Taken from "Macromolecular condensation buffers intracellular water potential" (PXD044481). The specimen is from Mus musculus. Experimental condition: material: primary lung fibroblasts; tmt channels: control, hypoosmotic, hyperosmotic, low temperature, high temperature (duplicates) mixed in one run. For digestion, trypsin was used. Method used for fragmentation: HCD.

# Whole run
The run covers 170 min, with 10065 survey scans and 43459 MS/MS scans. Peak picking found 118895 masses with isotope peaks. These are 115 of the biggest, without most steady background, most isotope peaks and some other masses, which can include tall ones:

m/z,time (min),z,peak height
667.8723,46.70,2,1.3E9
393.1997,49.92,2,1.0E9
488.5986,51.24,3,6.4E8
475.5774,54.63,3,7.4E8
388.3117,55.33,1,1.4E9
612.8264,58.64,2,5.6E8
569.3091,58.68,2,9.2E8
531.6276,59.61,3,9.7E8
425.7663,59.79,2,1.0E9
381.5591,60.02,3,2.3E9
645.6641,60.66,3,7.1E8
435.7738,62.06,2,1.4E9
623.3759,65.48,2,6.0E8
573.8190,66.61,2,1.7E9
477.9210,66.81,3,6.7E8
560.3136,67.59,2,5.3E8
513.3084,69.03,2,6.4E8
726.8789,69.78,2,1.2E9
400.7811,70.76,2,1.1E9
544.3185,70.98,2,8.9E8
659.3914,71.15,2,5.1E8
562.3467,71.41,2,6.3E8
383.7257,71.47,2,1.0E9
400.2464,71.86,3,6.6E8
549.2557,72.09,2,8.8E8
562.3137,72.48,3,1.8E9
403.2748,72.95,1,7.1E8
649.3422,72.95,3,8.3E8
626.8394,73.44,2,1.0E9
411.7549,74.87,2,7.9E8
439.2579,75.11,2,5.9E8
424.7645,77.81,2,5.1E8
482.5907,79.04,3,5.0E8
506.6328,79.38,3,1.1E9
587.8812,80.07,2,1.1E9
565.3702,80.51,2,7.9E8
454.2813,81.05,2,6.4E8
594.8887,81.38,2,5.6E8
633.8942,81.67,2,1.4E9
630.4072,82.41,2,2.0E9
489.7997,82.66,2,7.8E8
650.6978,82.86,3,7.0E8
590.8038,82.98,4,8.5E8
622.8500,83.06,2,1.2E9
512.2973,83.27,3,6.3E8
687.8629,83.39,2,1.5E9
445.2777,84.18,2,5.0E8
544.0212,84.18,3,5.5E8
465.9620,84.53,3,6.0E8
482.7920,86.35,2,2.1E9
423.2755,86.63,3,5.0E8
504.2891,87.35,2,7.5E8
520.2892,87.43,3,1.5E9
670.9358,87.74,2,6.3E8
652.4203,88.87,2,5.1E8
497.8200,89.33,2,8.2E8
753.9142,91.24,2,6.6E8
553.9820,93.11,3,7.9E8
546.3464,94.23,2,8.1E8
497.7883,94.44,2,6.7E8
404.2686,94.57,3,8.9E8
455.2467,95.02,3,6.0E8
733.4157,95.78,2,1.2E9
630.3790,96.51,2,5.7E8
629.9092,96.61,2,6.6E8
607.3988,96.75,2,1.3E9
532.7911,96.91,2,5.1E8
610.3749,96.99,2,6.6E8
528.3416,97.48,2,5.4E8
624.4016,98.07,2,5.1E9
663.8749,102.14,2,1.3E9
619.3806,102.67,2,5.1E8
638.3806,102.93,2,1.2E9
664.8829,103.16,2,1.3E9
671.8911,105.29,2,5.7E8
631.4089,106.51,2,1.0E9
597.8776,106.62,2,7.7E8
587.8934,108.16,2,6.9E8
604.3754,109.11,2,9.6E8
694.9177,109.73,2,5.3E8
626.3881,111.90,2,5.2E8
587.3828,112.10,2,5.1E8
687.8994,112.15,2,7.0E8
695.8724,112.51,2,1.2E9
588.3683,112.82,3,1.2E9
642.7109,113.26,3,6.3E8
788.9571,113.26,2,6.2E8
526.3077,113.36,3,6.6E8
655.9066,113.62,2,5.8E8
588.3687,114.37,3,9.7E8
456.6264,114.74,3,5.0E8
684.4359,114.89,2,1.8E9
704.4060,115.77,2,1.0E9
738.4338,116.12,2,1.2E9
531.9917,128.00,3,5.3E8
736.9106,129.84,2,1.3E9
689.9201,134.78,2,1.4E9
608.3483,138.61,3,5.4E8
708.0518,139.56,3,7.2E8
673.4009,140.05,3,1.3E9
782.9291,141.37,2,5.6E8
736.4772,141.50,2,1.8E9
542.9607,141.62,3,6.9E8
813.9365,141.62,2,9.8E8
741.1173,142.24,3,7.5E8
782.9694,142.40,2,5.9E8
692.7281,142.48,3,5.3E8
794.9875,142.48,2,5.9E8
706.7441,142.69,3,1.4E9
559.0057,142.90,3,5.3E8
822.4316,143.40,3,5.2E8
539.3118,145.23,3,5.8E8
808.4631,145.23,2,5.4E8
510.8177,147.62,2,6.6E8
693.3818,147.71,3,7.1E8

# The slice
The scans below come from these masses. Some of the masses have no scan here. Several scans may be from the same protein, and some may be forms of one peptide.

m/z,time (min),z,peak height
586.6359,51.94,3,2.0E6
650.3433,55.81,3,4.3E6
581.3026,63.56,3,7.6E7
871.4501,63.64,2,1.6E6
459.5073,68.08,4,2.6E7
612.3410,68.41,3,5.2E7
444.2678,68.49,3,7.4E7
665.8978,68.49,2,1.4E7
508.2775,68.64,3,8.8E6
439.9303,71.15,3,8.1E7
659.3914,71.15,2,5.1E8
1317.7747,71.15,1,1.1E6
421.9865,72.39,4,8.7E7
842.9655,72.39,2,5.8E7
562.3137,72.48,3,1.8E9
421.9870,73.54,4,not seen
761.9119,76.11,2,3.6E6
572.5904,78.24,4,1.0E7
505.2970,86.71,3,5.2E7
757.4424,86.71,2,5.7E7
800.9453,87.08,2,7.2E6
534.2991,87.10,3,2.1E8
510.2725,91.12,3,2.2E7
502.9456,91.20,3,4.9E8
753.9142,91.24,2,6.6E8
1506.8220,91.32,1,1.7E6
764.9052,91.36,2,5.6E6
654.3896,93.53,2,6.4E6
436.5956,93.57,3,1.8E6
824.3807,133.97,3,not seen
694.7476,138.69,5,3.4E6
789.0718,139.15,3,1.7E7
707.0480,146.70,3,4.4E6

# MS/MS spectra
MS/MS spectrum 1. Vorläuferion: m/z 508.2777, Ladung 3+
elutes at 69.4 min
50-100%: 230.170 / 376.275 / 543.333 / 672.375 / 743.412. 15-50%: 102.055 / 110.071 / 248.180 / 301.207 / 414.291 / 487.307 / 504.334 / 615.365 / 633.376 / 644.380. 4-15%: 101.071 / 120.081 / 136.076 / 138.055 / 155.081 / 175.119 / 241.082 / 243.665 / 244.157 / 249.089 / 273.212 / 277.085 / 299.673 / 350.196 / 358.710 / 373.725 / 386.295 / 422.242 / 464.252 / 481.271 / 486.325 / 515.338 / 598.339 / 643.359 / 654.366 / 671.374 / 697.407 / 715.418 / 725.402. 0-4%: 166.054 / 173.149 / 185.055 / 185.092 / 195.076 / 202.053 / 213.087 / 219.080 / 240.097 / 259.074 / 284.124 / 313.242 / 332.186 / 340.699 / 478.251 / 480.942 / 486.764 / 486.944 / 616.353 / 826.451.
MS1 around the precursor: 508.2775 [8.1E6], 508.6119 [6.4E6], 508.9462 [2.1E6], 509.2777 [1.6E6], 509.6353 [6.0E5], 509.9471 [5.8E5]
Fragment annotation: b4 672.375; y1 376.275; b3 543.333; b5 743.412; whole tag 230.170; y2 504.334; y3 633.376; b2 414.291; immonium E 102.055; y2-NH3 487.307; b1 301.207; y3-H2O 615.365; a4 644.380; b5-H2O 725.402; a5 715.418; a3 515.338; immonium Q 101.071; y2-NH3^2 244.157; a2 386.295; a1 273.212; int. M(ox)E 277.085; y2-H2O 486.325; b4-H2O 654.366; int. M(ox)E-CO 249.089; b6-CH4SO 826.451; y3-NH3 616.353; p-CH4SO^3 486.944; int. M(ox)E-H2O 259.074; int. AM(ox) 219.080
Possible identities: {"(tmt)-ALEEAM(ox)EQK(tmt)": "99%"}
Protein: Myosin-9 (Myh9, Q8VDD5)

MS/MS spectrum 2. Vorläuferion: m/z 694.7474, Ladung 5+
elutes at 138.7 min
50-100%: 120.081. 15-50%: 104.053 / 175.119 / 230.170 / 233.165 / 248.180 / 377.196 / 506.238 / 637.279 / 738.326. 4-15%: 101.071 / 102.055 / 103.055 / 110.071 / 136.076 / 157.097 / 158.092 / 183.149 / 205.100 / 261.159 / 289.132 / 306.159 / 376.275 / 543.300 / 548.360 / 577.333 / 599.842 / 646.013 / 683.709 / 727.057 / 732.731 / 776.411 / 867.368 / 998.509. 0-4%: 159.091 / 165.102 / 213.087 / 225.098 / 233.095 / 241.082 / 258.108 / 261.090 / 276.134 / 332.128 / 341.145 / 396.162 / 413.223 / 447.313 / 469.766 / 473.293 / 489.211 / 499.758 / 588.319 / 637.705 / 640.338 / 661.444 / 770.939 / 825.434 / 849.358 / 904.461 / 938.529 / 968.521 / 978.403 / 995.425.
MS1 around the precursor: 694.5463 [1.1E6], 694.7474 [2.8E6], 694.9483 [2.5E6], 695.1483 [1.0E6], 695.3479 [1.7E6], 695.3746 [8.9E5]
Fragment annotation: immonium F 120.081; y4 506.238; y5 637.279; whole tag 230.170; y1 175.119; y6 738.326; y3 377.196; immonium M 104.053; immonium H 110.071; b16^3 732.731; y7 867.368; immonium Q 101.071; immonium E 102.055; b17^3 776.411; y2-NH3 289.132; y1-NH3 158.092; b9^2 599.842; y2 306.159; b8^2 543.300; int. TM-CO 205.100; y7-H2O 849.358; int. ME 261.090; int. FQ 276.134; int. QE 258.108; int. DK(tmt)D 588.319; y8 995.425; b18^3 825.434; int. DK(tmt) 473.293; int. TM 233.095; y8-NH3 978.403; int. SNGH 396.162; int. MEA 332.128; y4-NH3 489.211
Possible identities: {"(tmt)-FLSNGHVTIPGQQDK(tmt)DMFQETMEAMR as its M+1 isotope": "90%"}
Protein: Myosin-9 (Myh9, Q8VDD5)

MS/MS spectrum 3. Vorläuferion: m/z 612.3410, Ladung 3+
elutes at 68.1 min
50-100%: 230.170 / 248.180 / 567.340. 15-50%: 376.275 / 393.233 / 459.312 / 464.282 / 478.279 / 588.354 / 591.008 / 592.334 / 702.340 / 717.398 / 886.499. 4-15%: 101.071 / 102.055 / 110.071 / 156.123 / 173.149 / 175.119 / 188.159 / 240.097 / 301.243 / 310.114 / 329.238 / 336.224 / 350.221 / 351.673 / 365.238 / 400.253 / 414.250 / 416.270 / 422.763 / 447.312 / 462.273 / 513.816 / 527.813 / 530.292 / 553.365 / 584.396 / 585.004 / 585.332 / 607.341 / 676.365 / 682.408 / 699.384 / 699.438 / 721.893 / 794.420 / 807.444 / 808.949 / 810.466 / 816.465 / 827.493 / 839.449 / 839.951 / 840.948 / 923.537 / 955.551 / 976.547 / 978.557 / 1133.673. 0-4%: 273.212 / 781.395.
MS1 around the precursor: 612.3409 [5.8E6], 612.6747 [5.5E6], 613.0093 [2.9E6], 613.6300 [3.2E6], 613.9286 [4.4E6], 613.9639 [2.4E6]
Fragment annotation: whole tag 230.170; p-CH4SO^3 591.008; b6^2 478.279; y1 376.275; y4-CH4SO 717.398; y2-CH4SO 459.312; y3-CH4SO 588.354; b8^2 592.334; b7^2 527.813; b5^2 414.250; immonium Q 101.071; b4^2 350.221; y5-CH4SO 816.465; b4-NH3 682.408; b6 955.551; b5 827.493; immonium E 102.055; b3-NH3 553.365; b4 699.438; b5-NH3 810.466; y4 781.395
Possible identities: {"(tmt)-RALEQQVEEM(ox)K(tmt)": "99%"}
Protein: Myosin-9 (Myh9, Q8VDD5)

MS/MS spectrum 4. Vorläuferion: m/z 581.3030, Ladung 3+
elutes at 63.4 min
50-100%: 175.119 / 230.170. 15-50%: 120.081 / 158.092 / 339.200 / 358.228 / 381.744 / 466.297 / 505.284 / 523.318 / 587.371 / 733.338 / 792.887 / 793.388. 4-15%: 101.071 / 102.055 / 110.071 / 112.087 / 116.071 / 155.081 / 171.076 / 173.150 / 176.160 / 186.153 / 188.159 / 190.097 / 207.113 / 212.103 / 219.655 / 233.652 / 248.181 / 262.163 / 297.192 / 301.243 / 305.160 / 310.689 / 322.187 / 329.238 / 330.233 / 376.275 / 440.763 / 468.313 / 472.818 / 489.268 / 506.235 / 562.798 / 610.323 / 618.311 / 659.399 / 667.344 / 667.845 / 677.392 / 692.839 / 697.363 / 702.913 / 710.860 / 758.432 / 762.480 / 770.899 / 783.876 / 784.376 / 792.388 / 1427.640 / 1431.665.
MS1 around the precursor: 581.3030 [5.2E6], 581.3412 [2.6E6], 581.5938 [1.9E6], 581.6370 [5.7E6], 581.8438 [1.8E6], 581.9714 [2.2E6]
Fragment annotation: whole tag 230.170; y1 175.119; y6^2 505.284; b4 733.338; b1 358.228; immonium F 120.081; y1-NH3 158.092; b6^2 610.323; b2 489.268; y5^2 440.763; a1 330.233; b3 618.311; b7^2 iso1 667.845; y9^2 692.839; immonium E 102.055; immonium R-NH3 112.087; b7^2 667.344; y7^2 562.798; b8^2 710.860; immonium Q 101.071; y2-NH3 305.160; y2 322.187; y4-NH3 506.235
Possible identities: {"(tmt)-QMEDEK(tmt)NSFR": "99%"}
Protein: Myosin-9 (Myh9, Q8VDD5)

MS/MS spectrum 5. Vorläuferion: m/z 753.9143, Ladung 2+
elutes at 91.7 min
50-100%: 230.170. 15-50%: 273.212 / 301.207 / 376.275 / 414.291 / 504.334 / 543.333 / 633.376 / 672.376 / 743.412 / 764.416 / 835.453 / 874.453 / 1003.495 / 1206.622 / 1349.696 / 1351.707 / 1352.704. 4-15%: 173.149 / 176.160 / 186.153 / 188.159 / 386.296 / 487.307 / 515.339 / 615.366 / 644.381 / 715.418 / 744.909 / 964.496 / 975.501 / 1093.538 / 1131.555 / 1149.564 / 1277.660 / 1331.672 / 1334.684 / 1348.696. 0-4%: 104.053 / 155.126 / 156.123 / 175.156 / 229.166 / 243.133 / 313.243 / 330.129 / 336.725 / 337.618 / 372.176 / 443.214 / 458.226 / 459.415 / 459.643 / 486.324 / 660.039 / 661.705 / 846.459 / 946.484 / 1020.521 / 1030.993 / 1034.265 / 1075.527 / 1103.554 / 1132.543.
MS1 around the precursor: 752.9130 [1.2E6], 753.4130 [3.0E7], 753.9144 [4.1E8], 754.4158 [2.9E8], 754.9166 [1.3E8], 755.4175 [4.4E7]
Against scan 1, the neutral mass is about 16.00 Da lighter. Shared peaks include that scan's b1, b2, b3, b4, b5, y1, y2 and y3.
Fragment annotation: whole tag 230.170; b1 301.207; b4 672.376; b5 743.412; b3 543.333; y1 376.275; b2 414.291; y2 504.334; b7 1003.495; a1 273.212; b6 874.453; y5 835.453; y4 764.416; y8 1206.622; y3 633.376; y7 1093.538; y6 964.496; a4 644.381; b8 1131.555; a2 386.296; a3 515.339; a5 715.418; p-H2O^2 744.909; y2-NH3 487.307; a7 975.501; y3-H2O 615.366; a6 846.459; y7-H2O 1075.527; y2-H2O 486.324; y6-H2O 946.484; int. LE 243.133; a8 1103.554; immonium M 104.053; int. EEA 330.129; int. LEE 372.176; int. LEEA 443.214
Possible identities: {"(tmt)-ALEEAMEQK(tmt)": "99%"}
Protein: Myosin-9 (Myh9, Q8VDD5)

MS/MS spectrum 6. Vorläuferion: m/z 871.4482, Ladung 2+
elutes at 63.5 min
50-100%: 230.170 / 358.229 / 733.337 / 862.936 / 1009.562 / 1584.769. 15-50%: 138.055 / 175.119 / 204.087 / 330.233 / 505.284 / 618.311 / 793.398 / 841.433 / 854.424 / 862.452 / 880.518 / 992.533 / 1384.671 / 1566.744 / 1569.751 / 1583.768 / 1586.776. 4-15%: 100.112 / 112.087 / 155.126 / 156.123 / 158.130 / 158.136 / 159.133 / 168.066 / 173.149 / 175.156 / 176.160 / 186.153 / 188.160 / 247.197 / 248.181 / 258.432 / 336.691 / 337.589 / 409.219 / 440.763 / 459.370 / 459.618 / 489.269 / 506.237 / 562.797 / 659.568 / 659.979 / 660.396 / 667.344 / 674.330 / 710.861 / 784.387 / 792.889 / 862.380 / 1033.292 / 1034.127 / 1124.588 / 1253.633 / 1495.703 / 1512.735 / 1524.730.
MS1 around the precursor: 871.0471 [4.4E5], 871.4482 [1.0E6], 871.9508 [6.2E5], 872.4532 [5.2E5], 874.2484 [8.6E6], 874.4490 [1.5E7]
The same neutral mass as scan 4, in a different charge state and at about the same time. The peaks in common include that scan's b3, b4, b7^2, b8^2, y1, y5^2, y6^2 and y7^2.
Fragment annotation: whole tag 230.170; p-NH3^2 862.936; y6 1009.562; b4 733.337; b1 358.229; y1 175.119; y9 1384.671; y6^2 505.284; a1 330.233; y5 880.518; b3 618.311; p-H2O^2 862.452; y6-NH3 992.533; y7 1124.588; y8 1253.633; y3 409.219; b2 489.269; immonium R-NH3 112.087; y7^2 562.797; b8^2 710.861; y4-NH3 506.237; b9^2 784.387; b7^2 667.344; y5^2 440.763; b5 862.380
Possible identities: {"(tmt)-QMEDEK(tmt)NSFR": "99%"}
Protein: Myosin-9 (Myh9, Q8VDD5)

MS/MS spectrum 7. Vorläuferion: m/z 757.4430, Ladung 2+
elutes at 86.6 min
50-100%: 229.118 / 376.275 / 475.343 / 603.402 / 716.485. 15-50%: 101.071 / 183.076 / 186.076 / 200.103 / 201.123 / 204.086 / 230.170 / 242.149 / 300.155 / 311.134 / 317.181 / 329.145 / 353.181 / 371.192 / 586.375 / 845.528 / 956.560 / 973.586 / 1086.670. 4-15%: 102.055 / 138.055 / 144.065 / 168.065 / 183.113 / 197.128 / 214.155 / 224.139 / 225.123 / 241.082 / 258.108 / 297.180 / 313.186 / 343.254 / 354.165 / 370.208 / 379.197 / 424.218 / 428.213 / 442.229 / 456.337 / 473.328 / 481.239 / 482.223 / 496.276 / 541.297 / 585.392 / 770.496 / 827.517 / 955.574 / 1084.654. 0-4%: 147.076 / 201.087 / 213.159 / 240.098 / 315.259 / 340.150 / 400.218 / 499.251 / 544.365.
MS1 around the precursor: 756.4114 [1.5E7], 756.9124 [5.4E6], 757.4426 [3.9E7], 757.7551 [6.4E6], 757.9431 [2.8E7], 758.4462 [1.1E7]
Fragment annotation: y1 376.275; b2 229.118; y2 475.343; y3 603.402; y4 716.485; int. AQ 200.103; y5 845.528; whole tag 230.170; a2 201.123; y6 973.586; immonium Q 101.071; int. QL 242.149; b3 300.155; int. EAQ 329.145; y7 1086.670; int. EAQ-H2O 311.134; int. LQE 371.192; y3-NH3 586.375; y6-NH3 956.560; int. EA-H2O 183.076; int. LQE-H2O 353.181; b4 428.213; int. QE 258.108; int. AQL 313.186; y5-H2O 827.517; int. QL-CO 214.155; int. EAQL 442.229; b5 541.297; y6-H2O 955.574; y3-H2O 585.392; immonium E 102.055; int. QLQ 370.208; int. EA 201.087; int. QE-H2O 240.098; a4 400.218; int. QLQE 499.251
Possible identities: {"VEAQLQELQVK(tmt)": "99%"}
Protein: Myosin-9 (Myh9, Q8VDD5)

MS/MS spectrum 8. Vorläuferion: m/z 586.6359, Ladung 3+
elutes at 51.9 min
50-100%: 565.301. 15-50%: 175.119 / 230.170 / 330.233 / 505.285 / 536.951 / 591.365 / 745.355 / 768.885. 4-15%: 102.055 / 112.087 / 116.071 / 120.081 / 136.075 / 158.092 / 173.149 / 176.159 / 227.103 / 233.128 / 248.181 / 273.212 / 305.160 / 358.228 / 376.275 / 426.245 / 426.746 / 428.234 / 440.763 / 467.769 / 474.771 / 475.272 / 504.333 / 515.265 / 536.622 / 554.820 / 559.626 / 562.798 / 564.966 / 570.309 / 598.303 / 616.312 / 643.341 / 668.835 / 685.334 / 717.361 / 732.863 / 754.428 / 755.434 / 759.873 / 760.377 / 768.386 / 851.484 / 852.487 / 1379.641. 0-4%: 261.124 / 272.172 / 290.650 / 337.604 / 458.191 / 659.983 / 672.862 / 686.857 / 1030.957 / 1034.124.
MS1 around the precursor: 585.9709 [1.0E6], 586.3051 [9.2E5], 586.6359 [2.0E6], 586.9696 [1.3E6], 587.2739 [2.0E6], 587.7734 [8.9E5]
Against scan 4, the neutral mass is about 16.00 Da heavier. Recurring here: that scan's b1, y1, y5^2, y6^2 and y7^2.
Fragment annotation: p-CH4SO^3 565.301; whole tag 230.170; y1 175.119; y6^2 505.285; a1 330.233; b4-CH4SO 685.334; immonium E 102.055; immonium F 120.081; b1 358.228; y1-NH3 158.092; y5^2 440.763; b3-CH4SO 570.309; immonium R-NH3 112.087; y7^2 562.798; y2-NH3 305.160
Possible identities: {"(tmt)-QM(ox)EDEK(tmt)NSFR": "99%"}
Protein: Myosin-9 (Myh9, Q8VDD5)

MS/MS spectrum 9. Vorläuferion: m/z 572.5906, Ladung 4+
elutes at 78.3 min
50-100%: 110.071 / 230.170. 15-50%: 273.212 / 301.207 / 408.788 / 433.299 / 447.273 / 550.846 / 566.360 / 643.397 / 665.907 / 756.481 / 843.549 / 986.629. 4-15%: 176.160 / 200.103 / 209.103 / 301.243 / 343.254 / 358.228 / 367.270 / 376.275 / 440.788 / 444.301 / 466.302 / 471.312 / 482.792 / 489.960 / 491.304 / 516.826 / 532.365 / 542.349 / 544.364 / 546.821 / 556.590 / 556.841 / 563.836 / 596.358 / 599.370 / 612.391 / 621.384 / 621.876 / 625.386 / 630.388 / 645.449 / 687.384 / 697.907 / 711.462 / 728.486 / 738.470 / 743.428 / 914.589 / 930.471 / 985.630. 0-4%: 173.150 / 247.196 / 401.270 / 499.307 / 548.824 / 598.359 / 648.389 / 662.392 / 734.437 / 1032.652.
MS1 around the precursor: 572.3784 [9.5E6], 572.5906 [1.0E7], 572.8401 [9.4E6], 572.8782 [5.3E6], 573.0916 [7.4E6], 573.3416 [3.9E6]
Fragment annotation: immonium H 110.071; whole tag 230.170; b4 643.397; b5 756.481; y8-CH4SO^2 665.907; b6^2 447.273; y3-CH4SO^2 408.788; y6-CH4SO^2 566.360; b3 542.349; y5-CH4SO^2 516.826; y7-CH4SO^2 630.388; y1 376.275; b7^2 482.792; b4-H2O 625.386; b5-H2O 738.470; b2 471.312; b1 358.228; b8^2 546.821; y8^2 697.907; p-CH4SO^4 556.590; a5 728.486; b9^2 596.358; p-CH4SO^4 iso1 556.841; y2^2 367.270; y3^2 440.788; y7^2 662.392; y6^2 598.359; y5^2 548.824
Possible identities: {"(tmt)-QIATLHAQVTDM(ox)K(tmt)K(tmt)": "99%"}
Protein: Myosin-9 (Myh9, Q8VDD5)
Further peaks fit a co-eluting peptide: (tmt)-APTIVGK(tmt) (2+, m/z 572.38): y2 433.299; b3 499.307; y3 532.365; b4 612.391; y4 645.449; b5 711.462; y6 843.549

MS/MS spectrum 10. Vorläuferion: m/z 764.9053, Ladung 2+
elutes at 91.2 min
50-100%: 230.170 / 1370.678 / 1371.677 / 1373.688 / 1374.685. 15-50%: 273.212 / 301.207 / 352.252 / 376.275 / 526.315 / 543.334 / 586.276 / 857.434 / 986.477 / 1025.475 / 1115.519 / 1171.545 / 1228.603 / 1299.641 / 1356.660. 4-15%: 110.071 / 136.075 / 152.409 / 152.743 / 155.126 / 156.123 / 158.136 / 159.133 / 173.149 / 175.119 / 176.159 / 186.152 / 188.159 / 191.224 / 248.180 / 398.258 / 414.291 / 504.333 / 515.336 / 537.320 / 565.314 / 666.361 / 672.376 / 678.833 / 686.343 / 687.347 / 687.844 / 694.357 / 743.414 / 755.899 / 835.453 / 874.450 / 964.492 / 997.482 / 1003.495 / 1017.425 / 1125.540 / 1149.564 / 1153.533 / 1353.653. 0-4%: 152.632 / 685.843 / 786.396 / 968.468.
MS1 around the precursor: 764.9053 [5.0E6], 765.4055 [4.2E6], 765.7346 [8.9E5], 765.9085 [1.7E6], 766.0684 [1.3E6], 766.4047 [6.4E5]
Against scan 5, this peptide measures about 21.98 Da heavier. The peaks in common include scan 5's b1, b2, b3, b4, b5, b6, y1 and y2. Shifted by that mass: scan 5's b7 to 1025.475, b8 to 1153.533, y4 to 786.396, y5 to 857.434, y6 to 986.477.
Fragment annotation: whole tag 230.170; b1 301.207; y5 857.434; y8 1228.603; y1 376.275; b7 1025.475; y7 1115.519; a1 273.212; y6 986.477; b3 543.334; p-H2O^2 755.899; b2 414.291; a7 997.482; y2 504.333; b4 672.376; b5 743.414; b8 1153.533; b6 874.450; a8 1125.540; a3 515.336; y6-H2O 968.468; y4 786.396
Possible identities: {"(tmt)-ALEEAMEQK(tmt) and a sodium ion in place of a proton (+21.982 Da), position not fixed by the fragments": "90%"}
Protein: Myosin-9 (Myh9, Q8VDD5)

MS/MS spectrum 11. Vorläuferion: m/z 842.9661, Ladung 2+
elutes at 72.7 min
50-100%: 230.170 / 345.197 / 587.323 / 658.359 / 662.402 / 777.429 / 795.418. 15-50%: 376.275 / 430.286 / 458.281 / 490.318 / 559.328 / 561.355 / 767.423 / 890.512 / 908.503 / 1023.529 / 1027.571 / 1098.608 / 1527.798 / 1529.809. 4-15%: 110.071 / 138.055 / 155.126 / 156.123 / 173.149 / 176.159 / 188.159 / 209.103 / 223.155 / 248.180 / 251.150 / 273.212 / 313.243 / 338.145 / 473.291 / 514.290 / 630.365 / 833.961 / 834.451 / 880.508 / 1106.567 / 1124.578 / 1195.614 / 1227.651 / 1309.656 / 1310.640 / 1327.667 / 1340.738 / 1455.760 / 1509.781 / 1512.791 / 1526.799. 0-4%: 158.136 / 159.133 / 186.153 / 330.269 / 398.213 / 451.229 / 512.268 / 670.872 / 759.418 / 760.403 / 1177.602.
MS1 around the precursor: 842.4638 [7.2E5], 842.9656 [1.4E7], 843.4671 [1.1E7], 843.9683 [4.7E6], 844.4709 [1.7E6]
Fragment annotation: whole tag 230.170; b3 587.323; b4 658.359; b1 345.197; b5 795.418; y4 662.402; y5 777.429; b7 1023.529; y6 890.512; y1 376.275; a5 767.423; y7 1027.571; b2 458.281; y2 490.318; y3 561.355; y8 1098.608; b6 908.503; a3 559.328; a2 430.286; immonium H 110.071; p-H2O^2 833.961; a4 630.365; y10 1340.738; b10 1309.656; y9 1227.651; int. AH 209.103; b8-H2O 1106.567; int. HI-CO 223.155; b9 1195.614; int. HI 251.150; y2-NH3 473.291; b8 1124.578; y7^2 514.290; p-NH3^2 834.451; a6 880.508; int. EAH 338.145; int. LEAH 451.229; b7^2 512.268; y5-NH3 760.403; b9-H2O 1177.602; y5-H2O 759.418; y10^2 670.872; b5^2 398.213
Possible identities: {"(tmt)-DLEAHIDTANK(tmt)": "99%"}
Protein: Myosin-9 (Myh9, Q8VDD5)

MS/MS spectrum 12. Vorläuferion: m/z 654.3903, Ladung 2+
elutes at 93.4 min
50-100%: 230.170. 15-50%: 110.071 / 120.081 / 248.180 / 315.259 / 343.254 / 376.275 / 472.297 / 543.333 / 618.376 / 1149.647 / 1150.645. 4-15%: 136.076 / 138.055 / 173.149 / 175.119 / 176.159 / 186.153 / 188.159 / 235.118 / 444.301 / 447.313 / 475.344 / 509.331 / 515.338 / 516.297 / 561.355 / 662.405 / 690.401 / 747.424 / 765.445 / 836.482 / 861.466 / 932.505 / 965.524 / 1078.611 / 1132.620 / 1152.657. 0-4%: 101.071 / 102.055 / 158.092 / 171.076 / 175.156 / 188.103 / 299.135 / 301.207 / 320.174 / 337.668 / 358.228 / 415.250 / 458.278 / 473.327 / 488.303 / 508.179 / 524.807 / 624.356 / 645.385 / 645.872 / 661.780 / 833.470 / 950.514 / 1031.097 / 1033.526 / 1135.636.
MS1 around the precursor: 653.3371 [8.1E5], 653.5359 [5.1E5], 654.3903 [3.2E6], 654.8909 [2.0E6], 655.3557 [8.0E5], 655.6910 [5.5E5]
Fragment annotation: whole tag 230.170; y1 376.275; b2 472.297; immonium F 120.081; b1 343.254; b3 543.333; y4 618.376; a1 315.259; y6 836.482; y5 765.445; y7 965.524; b6 861.466; b4 690.401; y2 447.313; a2 444.301; b5 747.424; b7 932.505; a4 662.405; y3 561.355; a3 515.338; p-NH3^2 645.872; p-H2O^2 645.385; a6 833.470; immonium E 102.055
Possible identities: {"(tmt)-LEAFGNAK(tmt)": "99%"}
Protein: Myosin-9 (Myh9, Q8VDD5) (or a close relative)

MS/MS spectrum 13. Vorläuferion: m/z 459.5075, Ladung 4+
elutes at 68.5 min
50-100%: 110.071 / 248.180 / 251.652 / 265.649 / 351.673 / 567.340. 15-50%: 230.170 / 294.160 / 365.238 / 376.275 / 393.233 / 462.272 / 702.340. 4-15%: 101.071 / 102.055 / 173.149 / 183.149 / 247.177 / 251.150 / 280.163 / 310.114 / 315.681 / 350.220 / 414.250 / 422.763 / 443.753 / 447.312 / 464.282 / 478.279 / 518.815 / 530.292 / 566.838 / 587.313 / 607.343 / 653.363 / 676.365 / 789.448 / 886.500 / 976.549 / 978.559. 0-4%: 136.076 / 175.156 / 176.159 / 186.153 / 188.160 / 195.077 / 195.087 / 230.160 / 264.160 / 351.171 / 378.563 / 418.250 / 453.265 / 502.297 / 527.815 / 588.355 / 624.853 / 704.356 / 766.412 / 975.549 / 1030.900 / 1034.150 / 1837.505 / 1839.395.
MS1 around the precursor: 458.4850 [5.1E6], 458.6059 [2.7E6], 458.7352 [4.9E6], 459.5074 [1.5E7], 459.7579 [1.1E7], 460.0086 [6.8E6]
Same neutral mass as scan 3, in a different charge state and at about the same time. The peaks in common include scan 3's b4^2, b5^2, b6^2, b7^2 and y1.
Fragment annotation: whole tag 230.170; y1 376.275; b6^2 478.279; b5^2 414.250; b4^2 350.220; immonium E 102.055; immonium Q 101.071; b7^2 527.815; y3-CH4SO 588.355
Possible identities: {"(tmt)-RALEQQVEEM(ox)K(tmt)": "90%"}
Protein: Myosin-9 (Myh9, Q8VDD5)

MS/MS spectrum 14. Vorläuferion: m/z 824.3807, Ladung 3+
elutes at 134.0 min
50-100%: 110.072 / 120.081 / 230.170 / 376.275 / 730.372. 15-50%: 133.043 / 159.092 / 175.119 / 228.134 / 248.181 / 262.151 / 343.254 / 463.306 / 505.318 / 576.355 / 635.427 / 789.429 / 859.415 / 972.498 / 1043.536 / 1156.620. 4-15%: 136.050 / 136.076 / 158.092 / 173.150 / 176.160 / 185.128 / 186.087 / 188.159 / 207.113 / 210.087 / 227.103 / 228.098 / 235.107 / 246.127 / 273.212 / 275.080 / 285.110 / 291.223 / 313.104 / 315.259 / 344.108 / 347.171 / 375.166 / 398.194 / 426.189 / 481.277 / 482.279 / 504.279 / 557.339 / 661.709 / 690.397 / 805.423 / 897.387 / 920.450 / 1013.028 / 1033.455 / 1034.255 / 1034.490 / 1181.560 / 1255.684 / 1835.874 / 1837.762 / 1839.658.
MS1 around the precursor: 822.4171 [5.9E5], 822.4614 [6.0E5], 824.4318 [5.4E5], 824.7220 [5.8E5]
Fragment annotation: whole tag 230.170; immonium F 120.081; y1 376.275; y2 505.318; b2 228.134; y3 576.355; immonium C(cam) 133.043; y5 805.423; y7 1034.490; y4 690.397; y6 920.450; y8 1181.560
Possible identities: {"INAGFGDDLNC(cam)IFNDDNAEK(tmt)": "90%"}
Protein: DNA-directed RNA polymerase II subunit RPB1 (Polr2a, P08775)

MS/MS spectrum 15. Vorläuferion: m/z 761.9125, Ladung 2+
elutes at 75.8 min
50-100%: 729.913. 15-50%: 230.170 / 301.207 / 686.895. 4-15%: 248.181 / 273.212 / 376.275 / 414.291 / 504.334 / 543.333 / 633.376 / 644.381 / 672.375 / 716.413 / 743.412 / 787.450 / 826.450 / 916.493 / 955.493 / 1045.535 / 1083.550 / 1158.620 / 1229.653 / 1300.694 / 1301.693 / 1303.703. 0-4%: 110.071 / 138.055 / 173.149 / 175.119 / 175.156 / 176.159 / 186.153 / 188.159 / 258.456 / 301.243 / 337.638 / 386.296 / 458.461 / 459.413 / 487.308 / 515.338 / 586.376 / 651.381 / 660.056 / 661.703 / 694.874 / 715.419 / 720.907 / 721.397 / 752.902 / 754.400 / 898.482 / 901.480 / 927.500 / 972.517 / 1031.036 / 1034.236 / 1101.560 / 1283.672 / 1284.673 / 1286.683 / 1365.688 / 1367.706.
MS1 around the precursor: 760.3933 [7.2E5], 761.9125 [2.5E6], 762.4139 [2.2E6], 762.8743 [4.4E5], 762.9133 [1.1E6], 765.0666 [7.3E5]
The same neutral mass as scan 1, at another charge, but 6 min later. Shared peaks include scan 1's b1, b2, b3, b4, b5, y1, y2 and y3.
Fragment annotation: p-CH4SO^2 729.913; whole tag 230.170; b1 301.207; b4 672.375; b3 543.333; y1 376.275; a1 273.212; b5 743.412; y2 504.334; b2 414.291; y5-CH4SO 787.450; y4-CH4SO 716.413; b7-CH4SO 955.493; y8-CH4SO 1158.620; y6-CH4SO 916.493; y3 633.376; y7-CH4SO 1045.535; b6-CH4SO 826.450; a4 644.381; b8-CH4SO 1083.550; a2 386.296; a3 515.338; a5 715.419; y2-NH3 487.308; p-H2O^2 752.902
Possible identities: {"(tmt)-ALEEAM(ox)EQK(tmt)": "99%"}
Protein: Myosin-9 (Myh9, Q8VDD5)

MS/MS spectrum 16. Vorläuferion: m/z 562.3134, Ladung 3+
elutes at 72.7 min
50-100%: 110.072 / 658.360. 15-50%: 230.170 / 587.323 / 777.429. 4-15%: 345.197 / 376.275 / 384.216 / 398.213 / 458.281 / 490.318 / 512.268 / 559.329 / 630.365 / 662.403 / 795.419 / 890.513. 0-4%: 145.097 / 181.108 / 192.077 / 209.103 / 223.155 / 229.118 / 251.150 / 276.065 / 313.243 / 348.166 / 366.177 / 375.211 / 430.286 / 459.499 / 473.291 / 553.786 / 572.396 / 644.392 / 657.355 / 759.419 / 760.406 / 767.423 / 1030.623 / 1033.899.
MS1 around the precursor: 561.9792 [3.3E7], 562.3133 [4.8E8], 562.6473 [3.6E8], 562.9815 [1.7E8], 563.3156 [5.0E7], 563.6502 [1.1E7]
The same neutral mass as scan 11, at another charge and at about the same time. The peaks in common include that scan's b5, b5^2, b7^2, y1, y2, y4, y5 and y6.
Fragment annotation: immonium H 110.072; b4 658.360; b3 587.323; whole tag 230.170; y5 777.429; b5^2 398.213; y4 662.403; y2 490.318; y1 376.275; b1 345.197; a4 630.365; b7^2 512.268; b5 795.419; b2 458.281; y6 890.513; a3 559.329; int. AH 209.103; a5 767.423; int. AH-CO 181.108; y5-H2O 759.419; int. HI-CO 223.155; b8-H2O^2 553.786; a2 430.286; y2-NH3 473.291; int. ID 229.118; y5-NH3 760.406; int. HI 251.150; int. HID 366.177; y4-H2O 644.392
Possible identities: {"(tmt)-DLEAHIDTANK(tmt)": "99%"}
Protein: Myosin-9 (Myh9, Q8VDD5)

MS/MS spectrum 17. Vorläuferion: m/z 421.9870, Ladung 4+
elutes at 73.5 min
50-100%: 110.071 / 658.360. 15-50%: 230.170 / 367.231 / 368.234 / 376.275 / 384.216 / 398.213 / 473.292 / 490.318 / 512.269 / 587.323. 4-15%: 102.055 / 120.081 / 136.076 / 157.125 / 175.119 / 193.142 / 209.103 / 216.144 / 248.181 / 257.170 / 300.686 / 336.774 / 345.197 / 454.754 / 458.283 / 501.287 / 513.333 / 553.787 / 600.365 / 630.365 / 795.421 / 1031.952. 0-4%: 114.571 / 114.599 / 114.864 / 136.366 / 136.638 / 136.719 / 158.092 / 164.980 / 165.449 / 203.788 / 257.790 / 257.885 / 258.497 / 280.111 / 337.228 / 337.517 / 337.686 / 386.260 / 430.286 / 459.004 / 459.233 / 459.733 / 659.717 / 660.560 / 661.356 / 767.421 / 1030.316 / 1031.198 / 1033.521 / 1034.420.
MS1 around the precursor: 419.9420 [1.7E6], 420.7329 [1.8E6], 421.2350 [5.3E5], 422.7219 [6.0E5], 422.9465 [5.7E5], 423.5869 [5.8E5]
Same neutral mass as scan 16, at another charge. The peaks in common include that scan's b2, b3, b4, b5, b5^2, b7^2, y1 and y2.
Fragment annotation: immonium H 110.071; b4 658.360; whole tag 230.170; y1 376.275; b5^2 398.213; y2 490.318; b3 587.323; b7^2 512.269; y2-NH3 473.292; b2 458.283; b1 345.197; b8-H2O^2 553.787; immonium E 102.055; b5 795.421; a4 630.365; int. AH 209.103; b6^2 454.754; a5 767.421; a2 430.286
Possible identities: {"(tmt)-DLEAHIDTANK(tmt)": "99%"}
Protein: Myosin-9 (Myh9, Q8VDD5)

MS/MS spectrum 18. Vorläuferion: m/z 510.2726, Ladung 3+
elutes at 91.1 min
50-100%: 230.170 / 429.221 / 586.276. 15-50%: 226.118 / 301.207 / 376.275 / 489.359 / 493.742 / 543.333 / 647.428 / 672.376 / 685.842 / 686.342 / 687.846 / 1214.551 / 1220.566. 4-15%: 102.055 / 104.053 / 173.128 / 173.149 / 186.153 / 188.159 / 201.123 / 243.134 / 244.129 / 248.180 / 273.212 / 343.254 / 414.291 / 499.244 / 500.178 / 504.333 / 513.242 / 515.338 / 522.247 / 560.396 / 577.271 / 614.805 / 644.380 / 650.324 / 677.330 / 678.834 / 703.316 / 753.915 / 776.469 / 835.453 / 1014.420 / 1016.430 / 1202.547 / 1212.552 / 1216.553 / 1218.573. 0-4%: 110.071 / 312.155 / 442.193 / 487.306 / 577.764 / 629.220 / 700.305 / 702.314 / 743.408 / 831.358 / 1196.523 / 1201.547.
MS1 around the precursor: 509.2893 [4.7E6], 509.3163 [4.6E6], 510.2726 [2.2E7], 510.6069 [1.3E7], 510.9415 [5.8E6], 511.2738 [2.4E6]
Same neutral mass as scan 10, at another charge and at about the same time. The peaks in common include scan 10's b1, b2, b3, b4, b5, y1 and y2.
Fragment annotation: whole tag 230.170; y5^2 429.221; y1 376.275; b3 543.333; b1 301.207; b4 672.376; y6^2 493.742; b2 414.291; y2 504.333; y8^2 614.805; immonium M 104.053; a1 273.212; immonium E 102.055; a4 644.380; a3 515.338; b5 743.408; y2-NH3 487.306
Possible identities: {"(tmt)-ALEEAMEQK(tmt), carrying a sodium ion in place of a proton (+21.982 Da) at an undetermined site": "90%"}
Protein: Myosin-9 (Myh9, Q8VDD5)

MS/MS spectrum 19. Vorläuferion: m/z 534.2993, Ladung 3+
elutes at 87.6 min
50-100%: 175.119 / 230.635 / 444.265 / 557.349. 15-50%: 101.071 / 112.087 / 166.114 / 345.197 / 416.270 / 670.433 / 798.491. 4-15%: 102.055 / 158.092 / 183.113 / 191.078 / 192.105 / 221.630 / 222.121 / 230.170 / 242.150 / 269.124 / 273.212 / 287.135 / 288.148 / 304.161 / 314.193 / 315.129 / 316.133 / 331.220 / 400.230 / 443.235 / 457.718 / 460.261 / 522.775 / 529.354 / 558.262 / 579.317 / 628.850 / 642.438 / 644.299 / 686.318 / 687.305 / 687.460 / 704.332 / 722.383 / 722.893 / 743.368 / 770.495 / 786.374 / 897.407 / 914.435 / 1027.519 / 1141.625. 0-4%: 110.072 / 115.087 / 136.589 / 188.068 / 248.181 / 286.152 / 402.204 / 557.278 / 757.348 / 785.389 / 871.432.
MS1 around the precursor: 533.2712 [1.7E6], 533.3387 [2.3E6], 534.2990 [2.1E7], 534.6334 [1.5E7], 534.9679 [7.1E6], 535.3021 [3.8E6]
Fragment annotation: b3 557.349; b2 444.265; y1 175.119; y3^2 230.635; y2^2 166.114; b4 670.433; b1 345.197; immonium Q 101.071; b5 798.491; immonium R-NH3 112.087; a2 416.270; whole tag 230.170; y3-NH3 443.235; y5-NH3 687.305; a3 529.354; y6-NH3 786.374; y3 460.261; y10^2 628.850; y3-H2O^2 221.630; y4-NH3 558.262; y4^2 288.148; y2-NH3 314.193; immonium E 102.055; y2 331.220; y1-NH3 158.092; y7-NH3^2 457.718; y8^2 522.775; a4 642.438; y9^2 579.317; int. LQ 242.150; b8 1141.625; y3-NH3^2 222.121; y5-H2O 686.318; a5 770.495; y7-NH3 914.435; y8-NH3 1027.519; y5 704.332; y6^2 402.204; y6-H2O 785.389; int. ER 286.152; y4-H2O 557.278
Possible identities: {"(tmt)-DVLLQVEDERR": "99%"}
Protein: Myosin-9 (Myh9, Q8VDD5)

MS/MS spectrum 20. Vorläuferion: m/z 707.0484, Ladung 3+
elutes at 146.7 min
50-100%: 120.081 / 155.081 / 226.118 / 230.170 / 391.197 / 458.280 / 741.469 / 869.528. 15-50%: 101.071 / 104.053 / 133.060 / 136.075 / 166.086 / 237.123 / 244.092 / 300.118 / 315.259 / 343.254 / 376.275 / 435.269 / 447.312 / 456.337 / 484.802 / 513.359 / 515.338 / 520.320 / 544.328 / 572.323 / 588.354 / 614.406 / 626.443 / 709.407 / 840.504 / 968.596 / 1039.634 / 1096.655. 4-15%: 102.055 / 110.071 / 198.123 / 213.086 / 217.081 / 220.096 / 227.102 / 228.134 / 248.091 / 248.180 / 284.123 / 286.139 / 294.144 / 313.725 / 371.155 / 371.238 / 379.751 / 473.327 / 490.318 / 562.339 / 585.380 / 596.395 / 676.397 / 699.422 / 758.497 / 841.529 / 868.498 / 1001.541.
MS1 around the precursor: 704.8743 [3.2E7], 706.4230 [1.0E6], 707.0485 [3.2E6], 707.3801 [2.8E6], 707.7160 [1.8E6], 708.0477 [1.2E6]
Fragment annotation: b6 869.528; int. PG 155.081; y4 391.197; int. PGA 226.118; whole tag 230.170; immonium F 120.081; b5 741.469; y1 166.086; b4 626.443; b1 343.254; b3 513.359; b2 456.337; immonium M 104.053; b7 968.596; b9 1096.655; int. DQ 244.092; a1 315.259; immonium Q 101.071; y2 237.123; b8 1039.634; a6 841.529; int. GLD 286.139; immonium E 102.055; y3 294.144; int. SE 217.081; int. QV 228.134
Possible identities: {"(tmt)-IIGLDQVAGMSETALPGAF": "99%"}
Protein: Myosin-9 (Myh9, Q8VDD5)

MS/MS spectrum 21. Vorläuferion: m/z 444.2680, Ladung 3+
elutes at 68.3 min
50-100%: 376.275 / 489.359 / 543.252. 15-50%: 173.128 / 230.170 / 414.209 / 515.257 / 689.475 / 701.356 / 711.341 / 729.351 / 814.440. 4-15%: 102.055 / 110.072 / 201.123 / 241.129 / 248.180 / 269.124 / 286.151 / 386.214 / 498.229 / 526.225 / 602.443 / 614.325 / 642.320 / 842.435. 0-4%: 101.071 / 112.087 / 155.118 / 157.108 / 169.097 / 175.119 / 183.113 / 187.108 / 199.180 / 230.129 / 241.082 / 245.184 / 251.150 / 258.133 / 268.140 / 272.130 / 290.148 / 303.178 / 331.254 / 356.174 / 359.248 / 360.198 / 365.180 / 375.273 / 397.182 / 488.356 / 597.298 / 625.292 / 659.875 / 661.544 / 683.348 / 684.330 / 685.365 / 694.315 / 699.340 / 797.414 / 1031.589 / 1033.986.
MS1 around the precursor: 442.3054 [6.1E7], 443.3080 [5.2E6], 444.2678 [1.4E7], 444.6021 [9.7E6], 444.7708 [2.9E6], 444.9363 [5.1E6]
Fragment annotation: y1 376.275; y2 489.359; b4 543.252; b6-H2O 711.341; a4 515.257; b6 729.351; a7 814.440; whole tag 230.170; int. SI-CO 173.128; b3 414.209; a6 701.356; y4 689.475; y3 602.443; immonium E 102.055; b5 642.320; a5 614.325; b2 286.151; b4-NH3 526.225; int. SI 201.123; b7 842.435; b2-NH3 269.124; a3 386.214; immonium R-NH3 112.087; b6^2 365.180; int. SI-H2O 183.113; b3-NH3 397.182; y1-NH3 359.248; int. VS-H2O 169.097; int. VS 187.108; b6-H2O^2 356.174; y2^2 245.184; immonium Q 101.071; b2-H2O 268.140; b4^2 272.130; b5-NH3 625.292
Possible identities: {"REQEVSILK(tmt)": "99%"}
Protein: Myosin-9 (Myh9, Q8VDD5)

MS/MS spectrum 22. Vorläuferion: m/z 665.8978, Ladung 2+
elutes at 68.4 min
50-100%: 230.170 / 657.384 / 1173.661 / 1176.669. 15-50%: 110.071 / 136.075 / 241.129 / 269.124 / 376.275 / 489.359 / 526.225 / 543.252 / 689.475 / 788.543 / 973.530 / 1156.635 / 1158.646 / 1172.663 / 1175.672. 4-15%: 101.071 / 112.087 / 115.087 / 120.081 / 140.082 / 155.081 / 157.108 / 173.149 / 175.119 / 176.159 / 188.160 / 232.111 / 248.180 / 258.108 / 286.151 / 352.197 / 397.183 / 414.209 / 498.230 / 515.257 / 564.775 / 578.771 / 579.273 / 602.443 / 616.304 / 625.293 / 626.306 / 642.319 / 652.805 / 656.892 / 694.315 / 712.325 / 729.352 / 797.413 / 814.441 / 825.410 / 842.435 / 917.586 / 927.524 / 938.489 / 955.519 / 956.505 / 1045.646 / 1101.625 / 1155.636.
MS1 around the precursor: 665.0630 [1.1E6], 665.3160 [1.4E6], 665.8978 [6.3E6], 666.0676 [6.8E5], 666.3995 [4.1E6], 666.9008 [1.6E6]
Same neutral mass as scan 21, at another charge and at about the same time. Shared peaks include scan 21's b4, b5, b6, b7, y1, y2, y3 and y4.
Fragment annotation: p-NH3^2 657.384; whole tag 230.170; y1 376.275; y4 689.475; y2 489.359; b4 543.252; b4-NH3 526.225; b2-NH3 269.124; y5 788.543; b8 955.519; a8 927.524; immonium R-NH3 112.087; a4 515.257; a7 814.441; b2 286.151; p-H2O^2 656.892; y3 602.443; b7 842.435; y7 1045.646; b3-NH3 397.183; y6 917.586; b6-NH3 712.325; b6 729.352; b7-NH3 825.410; b5-NH3 625.293; immonium Q 101.071; b5 642.319; b8-NH3 938.489; b3 414.209
Possible identities: {"REQEVSILK(tmt)": "99%"}
Protein: Myosin-9 (Myh9, Q8VDD5)

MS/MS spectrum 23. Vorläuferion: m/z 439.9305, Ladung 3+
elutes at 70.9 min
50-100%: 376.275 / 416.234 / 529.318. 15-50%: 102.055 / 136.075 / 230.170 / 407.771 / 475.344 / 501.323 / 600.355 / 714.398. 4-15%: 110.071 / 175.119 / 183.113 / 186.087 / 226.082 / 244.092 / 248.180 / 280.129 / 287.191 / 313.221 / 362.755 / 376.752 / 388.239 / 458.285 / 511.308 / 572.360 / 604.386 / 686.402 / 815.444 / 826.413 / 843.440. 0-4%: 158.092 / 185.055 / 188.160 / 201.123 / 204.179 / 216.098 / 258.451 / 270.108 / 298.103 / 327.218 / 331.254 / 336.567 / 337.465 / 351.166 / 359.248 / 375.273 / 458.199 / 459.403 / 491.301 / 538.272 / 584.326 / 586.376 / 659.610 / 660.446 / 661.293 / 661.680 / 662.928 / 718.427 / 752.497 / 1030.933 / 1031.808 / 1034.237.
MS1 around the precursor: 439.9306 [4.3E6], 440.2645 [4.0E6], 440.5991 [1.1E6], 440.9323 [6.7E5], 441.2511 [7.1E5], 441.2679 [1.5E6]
Fragment annotation: y1 376.275; b2 416.234; b3 529.318; y2 475.344; whole tag 230.170; b4 600.355; b5 714.398; immonium E 102.055; a3 501.323; a2 388.239; int. NE-H2O 226.082; a4 572.360; y3 604.386; int. NE 244.092; b6 843.440; b3-H2O 511.308; b1 287.191; a6 815.444; a5 686.402; b6-NH3 826.413; int. AN 186.087; int. NE-CO 216.098; y3-H2O 586.376; y1-NH3 359.248; int. AN-CO 158.092; y4 718.427
Possible identities: {"(tmt)-GELANEVK(tmt)": "99%"}
Protein: Myosin-9 (Myh9, Q8VDD5)

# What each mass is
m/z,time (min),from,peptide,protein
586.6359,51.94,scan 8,(tmt)-QM(ox)EDEK(tmt)NSFR,Myh9
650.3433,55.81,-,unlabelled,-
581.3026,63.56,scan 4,(tmt)-QMEDEK(tmt)NSFR,Myh9
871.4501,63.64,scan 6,(tmt)-QMEDEK(tmt)NSFR,Myh9
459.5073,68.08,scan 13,(tmt)-RALEQQVEEM(ox)K(tmt),Myh9
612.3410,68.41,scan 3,(tmt)-RALEQQVEEM(ox)K(tmt),Myh9
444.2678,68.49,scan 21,REQEVSILK(tmt),Myh9
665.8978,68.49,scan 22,REQEVSILK(tmt),Myh9
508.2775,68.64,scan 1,(tmt)-ALEEAM(ox)EQK(tmt),Myh9
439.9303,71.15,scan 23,(tmt)-GELANEVK(tmt),Myh9
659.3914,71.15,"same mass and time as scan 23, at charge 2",(tmt)-GELANEVK(tmt),Myh9
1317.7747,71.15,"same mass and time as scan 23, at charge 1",(tmt)-GELANEVK(tmt),Myh9
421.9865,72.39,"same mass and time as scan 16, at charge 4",(tmt)-DLEAHIDTANK(tmt),Myh9
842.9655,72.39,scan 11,(tmt)-DLEAHIDTANK(tmt),Myh9
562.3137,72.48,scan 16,(tmt)-DLEAHIDTANK(tmt),Myh9
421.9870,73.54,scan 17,(tmt)-DLEAHIDTANK(tmt),Myh9
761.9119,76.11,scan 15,(tmt)-ALEEAM(ox)EQK(tmt),Myh9
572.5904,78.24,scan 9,(tmt)-QIATLHAQVTDM(ox)K(tmt)K(tmt),Myh9
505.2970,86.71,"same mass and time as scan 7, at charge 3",VEAQLQELQVK(tmt),Myh9
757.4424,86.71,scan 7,VEAQLQELQVK(tmt),Myh9
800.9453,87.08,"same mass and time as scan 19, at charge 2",(tmt)-DVLLQVEDERR,Myh9
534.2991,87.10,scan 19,(tmt)-DVLLQVEDERR,Myh9
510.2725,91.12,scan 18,(tmt)-ALEEAMEQK(tmt) + a sodium ion in place of a proton (+21.982 Da) (site open),Myh9
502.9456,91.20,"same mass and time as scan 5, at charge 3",(tmt)-ALEEAMEQK(tmt),Myh9
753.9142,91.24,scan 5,(tmt)-ALEEAMEQK(tmt),Myh9
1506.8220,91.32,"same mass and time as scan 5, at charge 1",(tmt)-ALEEAMEQK(tmt),Myh9
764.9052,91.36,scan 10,"(tmt)-ALEEAMEQK(tmt) plus a sodium ion in place of a proton (+21.982 Da), site not determined",Myh9
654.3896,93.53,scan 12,(tmt)-LEAFGNAK(tmt),Myh9 (or a close relative)
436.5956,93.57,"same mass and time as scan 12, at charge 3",(tmt)-LEAFGNAK(tmt),Myh9 (or a close relative)
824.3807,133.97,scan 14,INAGFGDDLNC(cam)IFNDDNAEK(tmt),Polr2a
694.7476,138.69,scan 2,(tmt)-FLSNGHVTIPGQQDK(tmt)DMFQETMEAMR as its M+1 isotope,Myh9
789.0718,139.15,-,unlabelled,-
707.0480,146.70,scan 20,(tmt)-IIGLDQVAGMSETALPGAF,Myh9

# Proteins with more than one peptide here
- Scans 1, 2, 3, 4, 5, 6, 7, 8, 9, 10, 11, 12, 13, 15, 16, 17, 18, 19, 20, 21, 22 and 23: 12 peptides of Myosin-9 (Myh9, Q8VDD5). These scans cover residues 218-225, 302-327, 618-636, 1165-1173, 1227-1234, 1250-1260, 1333-1342, 1358-1371, 1484-1492, 1528-1538, 1621-1631 and 1846-1856 of its 1960 residues. 1 of the peptides could also come from a close relative.